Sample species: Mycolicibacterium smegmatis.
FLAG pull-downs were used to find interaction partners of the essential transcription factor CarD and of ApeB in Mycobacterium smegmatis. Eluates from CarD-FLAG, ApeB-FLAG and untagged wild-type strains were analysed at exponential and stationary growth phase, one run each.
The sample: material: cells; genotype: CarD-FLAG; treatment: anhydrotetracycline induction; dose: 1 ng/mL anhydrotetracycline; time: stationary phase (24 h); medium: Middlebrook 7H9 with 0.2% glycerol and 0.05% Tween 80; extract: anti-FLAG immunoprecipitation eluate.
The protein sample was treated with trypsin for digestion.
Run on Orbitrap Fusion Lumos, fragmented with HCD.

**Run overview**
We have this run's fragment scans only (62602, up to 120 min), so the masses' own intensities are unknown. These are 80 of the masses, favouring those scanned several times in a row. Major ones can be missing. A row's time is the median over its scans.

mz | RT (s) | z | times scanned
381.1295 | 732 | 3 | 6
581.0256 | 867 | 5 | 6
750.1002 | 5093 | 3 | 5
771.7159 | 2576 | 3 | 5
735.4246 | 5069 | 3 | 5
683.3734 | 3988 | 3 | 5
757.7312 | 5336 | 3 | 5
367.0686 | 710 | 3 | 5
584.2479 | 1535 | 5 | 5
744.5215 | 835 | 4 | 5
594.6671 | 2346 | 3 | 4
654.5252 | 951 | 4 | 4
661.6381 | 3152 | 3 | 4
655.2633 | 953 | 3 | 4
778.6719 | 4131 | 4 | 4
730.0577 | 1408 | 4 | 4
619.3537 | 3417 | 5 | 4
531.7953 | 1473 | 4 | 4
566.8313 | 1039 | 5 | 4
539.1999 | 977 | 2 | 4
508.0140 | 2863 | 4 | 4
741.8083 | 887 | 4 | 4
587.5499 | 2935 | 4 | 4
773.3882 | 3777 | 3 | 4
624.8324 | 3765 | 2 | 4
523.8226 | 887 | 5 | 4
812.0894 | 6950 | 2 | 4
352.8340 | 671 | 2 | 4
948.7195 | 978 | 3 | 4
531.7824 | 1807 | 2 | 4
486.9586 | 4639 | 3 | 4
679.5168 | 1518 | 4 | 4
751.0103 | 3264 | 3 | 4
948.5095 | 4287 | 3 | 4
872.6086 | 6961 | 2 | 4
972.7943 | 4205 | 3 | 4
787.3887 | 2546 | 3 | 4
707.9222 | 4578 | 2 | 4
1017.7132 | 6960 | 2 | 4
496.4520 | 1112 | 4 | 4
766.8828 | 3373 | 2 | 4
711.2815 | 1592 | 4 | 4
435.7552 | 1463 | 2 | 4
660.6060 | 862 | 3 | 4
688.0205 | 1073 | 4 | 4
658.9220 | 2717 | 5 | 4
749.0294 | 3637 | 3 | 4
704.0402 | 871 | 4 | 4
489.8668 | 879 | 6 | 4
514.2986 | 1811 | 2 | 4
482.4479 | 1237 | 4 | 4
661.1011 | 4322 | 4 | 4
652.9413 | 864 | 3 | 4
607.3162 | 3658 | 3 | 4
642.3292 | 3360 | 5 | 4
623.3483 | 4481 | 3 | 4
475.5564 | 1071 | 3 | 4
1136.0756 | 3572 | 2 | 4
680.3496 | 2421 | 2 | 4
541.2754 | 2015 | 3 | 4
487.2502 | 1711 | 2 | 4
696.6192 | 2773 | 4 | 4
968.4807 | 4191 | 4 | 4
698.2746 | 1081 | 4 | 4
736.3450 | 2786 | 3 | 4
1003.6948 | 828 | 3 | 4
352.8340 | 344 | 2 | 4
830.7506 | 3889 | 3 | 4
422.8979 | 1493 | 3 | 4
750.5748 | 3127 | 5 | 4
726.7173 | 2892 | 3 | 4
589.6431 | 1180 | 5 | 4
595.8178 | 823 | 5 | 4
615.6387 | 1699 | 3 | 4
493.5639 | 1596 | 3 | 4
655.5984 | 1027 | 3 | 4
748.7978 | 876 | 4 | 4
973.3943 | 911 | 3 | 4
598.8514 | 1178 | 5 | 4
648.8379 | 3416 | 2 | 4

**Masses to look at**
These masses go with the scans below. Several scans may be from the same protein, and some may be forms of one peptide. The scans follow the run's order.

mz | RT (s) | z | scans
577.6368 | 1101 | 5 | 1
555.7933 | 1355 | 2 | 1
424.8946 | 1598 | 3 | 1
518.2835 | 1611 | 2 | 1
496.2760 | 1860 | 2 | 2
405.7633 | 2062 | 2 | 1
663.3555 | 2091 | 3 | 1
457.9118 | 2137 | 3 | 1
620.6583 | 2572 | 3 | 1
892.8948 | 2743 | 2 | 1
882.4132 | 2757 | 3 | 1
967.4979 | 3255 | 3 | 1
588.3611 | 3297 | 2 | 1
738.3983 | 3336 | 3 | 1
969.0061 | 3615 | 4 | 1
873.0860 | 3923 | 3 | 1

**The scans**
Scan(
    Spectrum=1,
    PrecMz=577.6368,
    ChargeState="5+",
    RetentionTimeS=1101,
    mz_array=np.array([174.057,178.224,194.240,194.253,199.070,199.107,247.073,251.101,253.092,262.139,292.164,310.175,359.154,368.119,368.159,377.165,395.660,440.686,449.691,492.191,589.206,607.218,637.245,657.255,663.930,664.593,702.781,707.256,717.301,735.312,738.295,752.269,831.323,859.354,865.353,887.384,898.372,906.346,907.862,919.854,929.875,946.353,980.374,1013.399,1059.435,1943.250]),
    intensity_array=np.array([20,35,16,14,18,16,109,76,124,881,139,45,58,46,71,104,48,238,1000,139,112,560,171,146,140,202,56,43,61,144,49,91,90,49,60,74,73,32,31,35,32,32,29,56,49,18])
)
Putative peptide: not identified

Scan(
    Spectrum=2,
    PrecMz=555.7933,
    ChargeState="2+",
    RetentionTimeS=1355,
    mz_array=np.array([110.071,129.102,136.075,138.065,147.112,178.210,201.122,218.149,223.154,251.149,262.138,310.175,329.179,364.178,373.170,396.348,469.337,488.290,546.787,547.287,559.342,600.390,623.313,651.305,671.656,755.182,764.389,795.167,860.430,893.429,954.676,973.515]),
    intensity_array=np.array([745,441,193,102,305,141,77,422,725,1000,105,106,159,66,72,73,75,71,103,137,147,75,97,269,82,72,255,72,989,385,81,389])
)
Putative peptide: HLGEDVLEAK (prob. 0.99)
Protein: Succinate dehydrogenase flavoprotein subunit (sdhA, I7FYK4)
Annotation: 147.112 -> y1+; 218.149 -> y2+; 559.342 -> y5+; 860.430 -> y8+; 973.515 -> y9+; 251.149 -> b2+; 651.305 -> b6+; 764.389 -> b7+; 893.429 -> b8+; 129.102 -> y1-H2O+; 201.122 -> y2-NH3+; 329.179 -> y3-H2O+; 223.154 -> a2+; 623.313 -> a6+; 546.787 -> parent-H2O++; 110.071 -> imm. H; 547.287 -> parent-H2O++ isotope

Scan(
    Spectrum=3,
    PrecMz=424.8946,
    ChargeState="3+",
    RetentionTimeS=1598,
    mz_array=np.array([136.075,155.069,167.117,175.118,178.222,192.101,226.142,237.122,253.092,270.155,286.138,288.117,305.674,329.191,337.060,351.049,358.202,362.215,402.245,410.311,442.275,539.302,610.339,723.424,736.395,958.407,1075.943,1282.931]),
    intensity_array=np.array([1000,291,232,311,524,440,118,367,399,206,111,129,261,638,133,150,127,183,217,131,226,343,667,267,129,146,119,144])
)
Putative peptide: YTADVIAHINR (prob. 0.99)
Protein: Transcriptional regulator, putative (MSMEG_3360, A0QXM9)
Annotation: 175.118 -> y1+; 402.245 -> y3+; 539.302 -> y4+; 270.155 -> y4++; 610.339 -> y5+; 305.674 -> y5++; 723.424 -> y6+; 362.215 -> y6++; 237.122 -> a2+; 286.138 -> internal ADV; 288.117 -> internal TAD; 136.075 -> imm. Y

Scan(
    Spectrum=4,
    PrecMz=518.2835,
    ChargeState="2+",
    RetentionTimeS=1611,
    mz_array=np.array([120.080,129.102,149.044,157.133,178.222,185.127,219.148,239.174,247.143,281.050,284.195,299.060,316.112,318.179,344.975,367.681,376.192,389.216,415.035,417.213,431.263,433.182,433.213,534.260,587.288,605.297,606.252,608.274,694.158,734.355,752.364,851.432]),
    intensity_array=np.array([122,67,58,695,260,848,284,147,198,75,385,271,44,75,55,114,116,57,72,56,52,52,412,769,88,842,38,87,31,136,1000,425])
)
Putative peptide: AIVFATGGSGR (prob. 0.99)
Protein: Succinate dehydrogenase flavoprotein subunit (sdhA, I7FYK4)
Annotation: 376.192 -> y4+; 433.213 -> y5+; 534.260 -> y6+; 605.297 -> y7+; 752.364 -> y8+; 851.432 -> y9+; 185.127 -> b2+; 284.195 -> b3+; 431.263 -> b4+; 587.288 -> y7-H2O+; 734.355 -> y8-H2O+; 367.681 -> y8-H2O++; 417.213 -> y9-H2O++; 157.133 -> a2+; 219.148 -> internal VF-CO; 247.143 -> internal VF; 318.179 -> internal VFA; 120.080 -> imm. F

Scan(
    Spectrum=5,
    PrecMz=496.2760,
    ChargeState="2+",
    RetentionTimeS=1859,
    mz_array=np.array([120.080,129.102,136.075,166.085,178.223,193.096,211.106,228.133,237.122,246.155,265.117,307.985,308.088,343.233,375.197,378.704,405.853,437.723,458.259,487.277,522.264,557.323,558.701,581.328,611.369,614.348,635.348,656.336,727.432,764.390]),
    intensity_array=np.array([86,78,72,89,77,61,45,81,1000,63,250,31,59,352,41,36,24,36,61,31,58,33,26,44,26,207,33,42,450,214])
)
Putative peptide: TYLGVDPVK (prob. 0.99)
Protein: Succinate dehydrogenase flavoprotein subunit (sdhA, I7FYK4)
Annotation: 343.233 -> y3+; 458.259 -> y4+; 557.323 -> y5+; 614.348 -> y6+; 727.432 -> y7+; 265.117 -> b2+; 129.102 -> y1-H2O+; 237.122 -> a2+; 136.075 -> imm. Y
Further peaks fit a co-eluting peptide: VQELFEAR (2+), giving 228.133 -> b2+; 246.155 -> y2+; 375.197 -> y3+; 522.264 -> y4+; 635.348 -> y5+; 764.390 -> y6+

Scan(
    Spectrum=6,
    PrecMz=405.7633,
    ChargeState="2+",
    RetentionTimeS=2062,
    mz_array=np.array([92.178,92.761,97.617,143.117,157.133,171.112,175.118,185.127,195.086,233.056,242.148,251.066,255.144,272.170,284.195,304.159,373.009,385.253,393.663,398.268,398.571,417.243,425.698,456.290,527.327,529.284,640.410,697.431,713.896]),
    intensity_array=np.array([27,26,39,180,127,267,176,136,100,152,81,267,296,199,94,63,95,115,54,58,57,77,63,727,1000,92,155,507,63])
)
Putative peptide: LGLAAIPR (prob. 0.99)
Protein: Lipase/esterase LipN (MSMEI_2348, I7G6G5)
Annotation: 175.118 -> y1+; 272.170 -> y2+; 385.253 -> y3+; 456.290 -> y4+; 527.327 -> y5+; 640.410 -> y6+; 697.431 -> y7+; 171.112 -> b2+; 284.195 -> b3+; 255.144 -> y2-NH3+; 143.117 -> a2+; 157.133 -> internal LA-CO; 185.127 -> internal LA; 242.148 -> internal GLA

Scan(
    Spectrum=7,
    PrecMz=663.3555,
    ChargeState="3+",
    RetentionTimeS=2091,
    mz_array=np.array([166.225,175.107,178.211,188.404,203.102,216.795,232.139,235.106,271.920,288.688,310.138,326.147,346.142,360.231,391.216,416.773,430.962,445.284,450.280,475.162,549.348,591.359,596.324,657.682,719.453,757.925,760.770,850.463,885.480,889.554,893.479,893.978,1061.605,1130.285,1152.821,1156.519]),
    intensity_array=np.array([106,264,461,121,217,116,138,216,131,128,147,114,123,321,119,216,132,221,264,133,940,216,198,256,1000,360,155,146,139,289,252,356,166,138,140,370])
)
Putative peptide: TTSNAHTLTGDGLGIVFRK (prob. 0.90)
Protein: Succinate dehydrogenase flavoprotein subunit (sdhA, I7FYK4)
Annotation: 450.280 -> y3+; 549.348 -> y4+; 719.453 -> y6+; 360.231 -> y6++; 416.773 -> y7++; 889.554 -> y8+; 445.284 -> y8++; 1061.605 -> y10+; 893.479 -> y17++; 203.102 -> b2+; 1156.519 -> b12+; 175.107 -> a2+; 657.682 -> parent-NH3+++; 893.978 -> y17++ isotope

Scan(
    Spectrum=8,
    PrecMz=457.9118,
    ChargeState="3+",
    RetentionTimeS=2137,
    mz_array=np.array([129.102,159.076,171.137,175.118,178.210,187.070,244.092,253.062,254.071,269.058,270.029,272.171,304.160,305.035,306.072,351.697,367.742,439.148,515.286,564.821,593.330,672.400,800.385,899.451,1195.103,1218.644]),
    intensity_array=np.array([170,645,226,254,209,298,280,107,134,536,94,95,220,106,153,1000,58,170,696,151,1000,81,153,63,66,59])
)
Putative peptide: DAGVLVDLREER (prob. 0.99)
Protein: Lipase/esterase LipN (MSMEI_2348, I7G6G5)
Annotation: 175.118 -> y1+; 304.160 -> y2+; 351.697 -> y5++; 515.286 -> y8++; 564.821 -> y9++; 593.330 -> y10++; 187.070 -> b2+; 244.092 -> b3+; 800.385 -> y6-NH3+; 899.451 -> y7-NH3+; 159.076 -> a2+

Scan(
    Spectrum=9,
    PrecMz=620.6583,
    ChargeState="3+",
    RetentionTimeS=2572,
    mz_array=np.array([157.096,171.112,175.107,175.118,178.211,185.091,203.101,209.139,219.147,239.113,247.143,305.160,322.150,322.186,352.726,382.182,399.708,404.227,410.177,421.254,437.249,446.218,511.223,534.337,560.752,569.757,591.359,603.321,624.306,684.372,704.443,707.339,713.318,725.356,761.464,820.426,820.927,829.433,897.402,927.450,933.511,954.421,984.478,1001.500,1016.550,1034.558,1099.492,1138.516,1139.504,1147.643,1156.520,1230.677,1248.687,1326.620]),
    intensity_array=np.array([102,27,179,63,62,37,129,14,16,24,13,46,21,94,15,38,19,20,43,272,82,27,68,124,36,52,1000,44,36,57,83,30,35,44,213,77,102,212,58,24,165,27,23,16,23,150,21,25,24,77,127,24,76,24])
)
Compared with scan 7, the neutral mass is about 128.09 Da lighter. The peaks in common include scan 7's b2+ and b12+. Shifted by that mass, divided by the ion's charge: that scan's y3+ to 322.186 (y2+ here), y4+ to 421.254 (y3+ here), y6+ to 591.359 (y5+ here), y7++ to 352.726 (y6++ here), y8+ to 761.464 (y7+ here).
Putative peptide: TTSNAHTLTGDGLGIVFR (prob. 0.99)
Protein: Succinate dehydrogenase flavoprotein subunit (sdhA, I7FYK4)
Annotation: 175.118 -> y1+; 322.186 -> y2+; 421.254 -> y3+; 534.337 -> y4+; 591.359 -> y5+; 704.443 -> y6+; 352.726 -> y6++; 761.464 -> y7+; 933.511 -> y9+; 1034.558 -> y10+; 1147.643 -> y11+; 1248.687 -> y12+; 829.433 -> y16++; 203.101 -> b2+; 713.318 -> b7+; 927.450 -> b9+; 984.478 -> b10+; 1099.492 -> b11+; 1156.520 -> b12+; 1326.620 -> b14+; 305.160 -> y2-NH3+; 404.227 -> y3-NH3+; 1016.550 -> y10-H2O+; 1230.677 -> y12-H2O+; 684.372 -> y13-H2O++; 820.426 -> y16-H2O++; 820.927 -> y16-NH3++; 185.091 -> b2-H2O+; 1138.516 -> b12-H2O+; 569.757 -> b12-H2O++; 175.107 -> a2+; 171.112 -> internal GL; 219.147 -> internal VF-CO; 239.113 -> internal HT; 247.143 -> internal VF; 410.177 -> internal SNAH

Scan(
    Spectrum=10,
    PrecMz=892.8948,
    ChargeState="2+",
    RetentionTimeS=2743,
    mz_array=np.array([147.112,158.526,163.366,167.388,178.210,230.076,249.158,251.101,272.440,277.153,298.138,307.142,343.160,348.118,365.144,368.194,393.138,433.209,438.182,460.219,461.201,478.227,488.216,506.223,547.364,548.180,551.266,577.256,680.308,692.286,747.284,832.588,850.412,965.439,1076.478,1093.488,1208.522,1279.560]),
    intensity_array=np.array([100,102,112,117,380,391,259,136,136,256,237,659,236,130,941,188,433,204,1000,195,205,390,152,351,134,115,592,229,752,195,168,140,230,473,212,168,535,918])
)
Putative peptide: GGDYLADQDAVEIMC(cam)K (prob. 0.99)
Protein: Succinate dehydrogenase flavoprotein subunit (sdhA, I7FYK4)
Annotation: 147.112 -> y1+; 307.142 -> y2+; 438.182 -> y3+; 551.266 -> y4+; 680.308 -> y5+; 850.412 -> y7+; 965.439 -> y8+; 1093.488 -> y9+; 1208.522 -> y10+; 1279.560 -> y11+; 230.076 -> b3+; 393.138 -> b4+; 506.223 -> b5+; 577.256 -> b6+; 692.286 -> b7+; 1076.478 -> y9-NH3+; 488.216 -> b5-H2O+; 365.144 -> a4+; 478.227 -> a5+; 249.158 -> internal YL-CO; 277.153 -> internal YL

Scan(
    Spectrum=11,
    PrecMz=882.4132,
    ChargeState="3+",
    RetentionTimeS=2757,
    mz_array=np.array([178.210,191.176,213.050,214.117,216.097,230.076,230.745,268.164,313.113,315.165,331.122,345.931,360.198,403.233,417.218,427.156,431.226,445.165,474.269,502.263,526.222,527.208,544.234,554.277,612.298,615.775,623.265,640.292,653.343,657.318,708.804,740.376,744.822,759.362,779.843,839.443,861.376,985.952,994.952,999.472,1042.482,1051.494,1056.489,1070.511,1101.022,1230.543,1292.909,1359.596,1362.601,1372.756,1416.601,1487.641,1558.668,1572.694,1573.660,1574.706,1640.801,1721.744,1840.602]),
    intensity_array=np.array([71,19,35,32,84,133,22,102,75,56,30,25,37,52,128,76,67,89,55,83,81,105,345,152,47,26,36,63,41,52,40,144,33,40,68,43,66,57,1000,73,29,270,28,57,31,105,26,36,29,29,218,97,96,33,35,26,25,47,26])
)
Putative peptide: DNTNVIPGLYAAGEC(cam)AC(cam)VSVHGANR (prob. 0.99)
Protein: Succinate dehydrogenase flavoprotein subunit (sdhA, I7FYK4)
Annotation: 360.198 -> y3+; 417.218 -> y4+; 554.277 -> y5+; 653.343 -> y6+; 740.376 -> y7+; 839.443 -> y8+; 999.472 -> y9+; 1070.511 -> y10+; 1230.543 -> y11+; 615.775 -> y11++; 1416.601 -> y13+; 708.804 -> y13++; 1487.641 -> y14+; 1558.668 -> y15+; 779.843 -> y15++; 1721.744 -> y16+; 861.376 -> y16++; 994.952 -> y19++; 1051.494 -> y20++; 1101.022 -> y21++; 230.076 -> b2+; 331.122 -> b3+; 445.165 -> b4+; 544.234 -> b5+; 657.318 -> b6+; 985.952 -> y19-H2O++; 1042.482 -> y20-H2O++; 213.050 -> b2-NH3+; 313.113 -> b3-H2O+; 427.156 -> b4-H2O+; 526.222 -> b5-H2O+; 527.208 -> b5-NH3+; 640.292 -> b6-NH3+; 214.117 -> internal NV; 216.097 -> internal NT; 268.164 -> internal IPG; 315.165 -> internal TNV; 431.226 -> internal PGLY; 502.263 -> internal PGLYA

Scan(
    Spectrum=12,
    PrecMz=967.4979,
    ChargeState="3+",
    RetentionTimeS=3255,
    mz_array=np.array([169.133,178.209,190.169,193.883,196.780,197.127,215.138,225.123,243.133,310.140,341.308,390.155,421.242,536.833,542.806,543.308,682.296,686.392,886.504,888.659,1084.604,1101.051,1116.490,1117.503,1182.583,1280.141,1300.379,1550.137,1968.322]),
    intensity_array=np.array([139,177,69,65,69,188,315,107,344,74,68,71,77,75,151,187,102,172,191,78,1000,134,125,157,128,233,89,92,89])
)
Putative peptide: ELVPVYPTC(cam)HYVMGGIPTTVNGQVLR (prob. 0.60)
Protein: Succinate dehydrogenase flavoprotein subunit (sdhA, I7FYK4), if the peptide is right
Annotation: 686.392 -> y6+; 886.504 -> y8+; 1084.604 -> y10+; 542.806 -> y10++; 1280.141 -> y23++; 243.133 -> b2+; 225.123 -> b2-H2O+; 421.242 -> b4-H2O+; 215.138 -> a2+; 169.133 -> internal VP-CO; 197.127 -> internal VP; 543.308 -> y10++ isotope

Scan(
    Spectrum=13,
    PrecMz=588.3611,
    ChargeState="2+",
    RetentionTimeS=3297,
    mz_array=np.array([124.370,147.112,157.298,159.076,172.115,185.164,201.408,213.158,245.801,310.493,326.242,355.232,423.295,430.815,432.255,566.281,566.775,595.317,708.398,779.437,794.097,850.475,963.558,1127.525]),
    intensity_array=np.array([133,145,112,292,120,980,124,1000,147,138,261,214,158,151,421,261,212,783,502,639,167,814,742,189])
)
Putative peptide: VLLAAIYGSLR (prob. 0.99)
Protein: SnoaL-like domain-containing protein (MSMEI_3273, I7G978)
Annotation: 432.255 -> y4+; 595.317 -> y5+; 708.398 -> y6+; 779.437 -> y7+; 850.475 -> y8+; 963.558 -> y9+; 213.158 -> b2+; 326.242 -> b3+; 185.164 -> a2+

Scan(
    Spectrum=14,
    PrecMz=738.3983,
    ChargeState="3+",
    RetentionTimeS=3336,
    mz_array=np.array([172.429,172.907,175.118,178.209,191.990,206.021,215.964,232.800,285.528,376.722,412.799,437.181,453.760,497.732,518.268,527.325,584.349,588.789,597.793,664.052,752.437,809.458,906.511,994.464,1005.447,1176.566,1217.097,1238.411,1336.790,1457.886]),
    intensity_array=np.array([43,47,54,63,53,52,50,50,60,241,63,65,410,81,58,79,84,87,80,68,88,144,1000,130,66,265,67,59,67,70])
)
Putative peptide: MPIHVDVSDISIPGPAGPLAAR (prob. 0.90)
Protein: Lipase/esterase LipN (MSMEI_2348, I7G6G5)
Annotation: 175.118 -> y1+; 527.325 -> y5+; 584.349 -> y6+; 752.437 -> y8+; 376.722 -> y8++; 809.458 -> y9+; 906.511 -> y10+; 453.760 -> y10++; 994.464 -> b9+; 497.732 -> b9++; 597.793 -> b11++; 1176.566 -> b11-H2O+; 588.789 -> b11-H2O++

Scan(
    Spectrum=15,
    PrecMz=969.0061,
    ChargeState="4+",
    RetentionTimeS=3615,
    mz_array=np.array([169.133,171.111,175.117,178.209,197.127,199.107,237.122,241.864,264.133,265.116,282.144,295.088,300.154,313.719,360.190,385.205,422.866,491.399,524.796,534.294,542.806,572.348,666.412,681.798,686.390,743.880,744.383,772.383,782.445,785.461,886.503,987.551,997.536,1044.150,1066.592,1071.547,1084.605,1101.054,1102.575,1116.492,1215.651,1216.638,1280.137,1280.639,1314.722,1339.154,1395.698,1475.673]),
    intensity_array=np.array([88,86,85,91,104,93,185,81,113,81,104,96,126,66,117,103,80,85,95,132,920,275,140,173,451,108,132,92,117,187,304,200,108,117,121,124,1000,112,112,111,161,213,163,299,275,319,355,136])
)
Putative peptide: TYLGVDPVKELVPVYPTC(cam)HYVMGGIPTTVNGQVLR (prob. 0.90)
Protein: Succinate dehydrogenase flavoprotein subunit (sdhA, I7FYK4)
Annotation: 175.117 -> y1+; 572.348 -> y5+; 686.390 -> y6+; 785.461 -> y7+; 886.503 -> y8+; 987.551 -> y9+; 1084.605 -> y10+; 542.806 -> y10++; 1280.137 -> y23++; 265.116 -> b2+; 534.294 -> b5+; 1102.575 -> b10+; 1215.651 -> b11+; 1314.722 -> b12+; 1066.592 -> y10-H2O+; 360.190 -> b3-H2O+; 237.122 -> a2+; 169.133 -> internal PV-CO; 171.111 -> internal LG; 197.127 -> internal PV; 199.107 -> internal PT; 282.144 -> internal PTT-H2O; 300.154 -> internal PTT; 385.205 -> internal LGVD; 666.412 -> internal PVKELV; 1280.639 -> y23++ isotope

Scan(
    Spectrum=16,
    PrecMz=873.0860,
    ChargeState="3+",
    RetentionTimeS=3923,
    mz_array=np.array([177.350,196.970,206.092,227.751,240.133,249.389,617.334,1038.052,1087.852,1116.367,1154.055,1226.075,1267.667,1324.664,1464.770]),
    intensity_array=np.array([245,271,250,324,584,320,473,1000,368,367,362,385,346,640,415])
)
Putative peptide: APAAAEDAYAAYQWALEHAGGLGASR (prob. 0.60)
Protein: Lipase/esterase LipN (MSMEI_2348, I7G6G5), if the peptide is right
Annotation: 617.334 -> y7+; 1324.664 -> y13+; 1154.055 -> y22++; 240.133 -> b3+

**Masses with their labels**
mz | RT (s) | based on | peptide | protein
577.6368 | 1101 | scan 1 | not assigned | -
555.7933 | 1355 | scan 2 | HLGEDVLEAK | sdhA
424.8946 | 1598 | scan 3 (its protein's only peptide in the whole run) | YTADVIAHINR | Transcriptional regulator, putative (A0QXM9) (rests on one peptide)
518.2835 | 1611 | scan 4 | AIVFATGGSGR | sdhA
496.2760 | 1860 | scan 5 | TYLGVDPVK | sdhA
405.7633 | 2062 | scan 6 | LGLAAIPR | Lipase/esterase LipN (I7G6G5)
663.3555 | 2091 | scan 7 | TTSNAHTLTGDGLGIVFRK | sdhA
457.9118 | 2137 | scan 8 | DAGVLVDLREER | Lipase/esterase LipN (I7G6G5)
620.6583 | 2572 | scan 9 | TTSNAHTLTGDGLGIVFR | sdhA
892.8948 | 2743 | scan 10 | GGDYLADQDAVEIMC(cam)K | sdhA
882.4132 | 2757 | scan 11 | DNTNVIPGLYAAGEC(cam)AC(cam)VSVHGANR | sdhA
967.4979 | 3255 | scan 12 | ELVPVYPTC(cam)HYVMGGIPTTVNGQVLR (uncertain) | sdhA, if the peptide is right
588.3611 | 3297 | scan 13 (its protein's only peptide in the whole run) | VLLAAIYGSLR | SnoaL-like domain-containing protein (I7G978) (rests on one peptide)
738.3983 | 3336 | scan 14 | MPIHVDVSDISIPGPAGPLAAR | Lipase/esterase LipN (I7G6G5)
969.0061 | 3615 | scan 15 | TYLGVDPVKELVPVYPTC(cam)HYVMGGIPTTVNGQVLR | sdhA
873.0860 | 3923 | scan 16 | APAAAEDAYAAYQWALEHAGGLGASR (uncertain) | Lipase/esterase LipN (I7G6G5), if the peptide is right

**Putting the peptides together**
- Scans 2, 4, 5, 7, 9, 10, 11 and 15: 8 peptides of Succinate dehydrogenase flavoprotein subunit (sdhA, I7FYK4). These scans cover residues 73-88, 198-208, 212-230, 317-326 and 336-395 of its 584 residues. Scan 12 may belong here too.
- Scans 6, 8 and 14: 3 peptides of Lipase/esterase LipN (MSMEI_2348, I7G6G5). These scans cover residues 37-44, 111-132 and 333-344 of its 378 residues. Scan 16 may belong here too.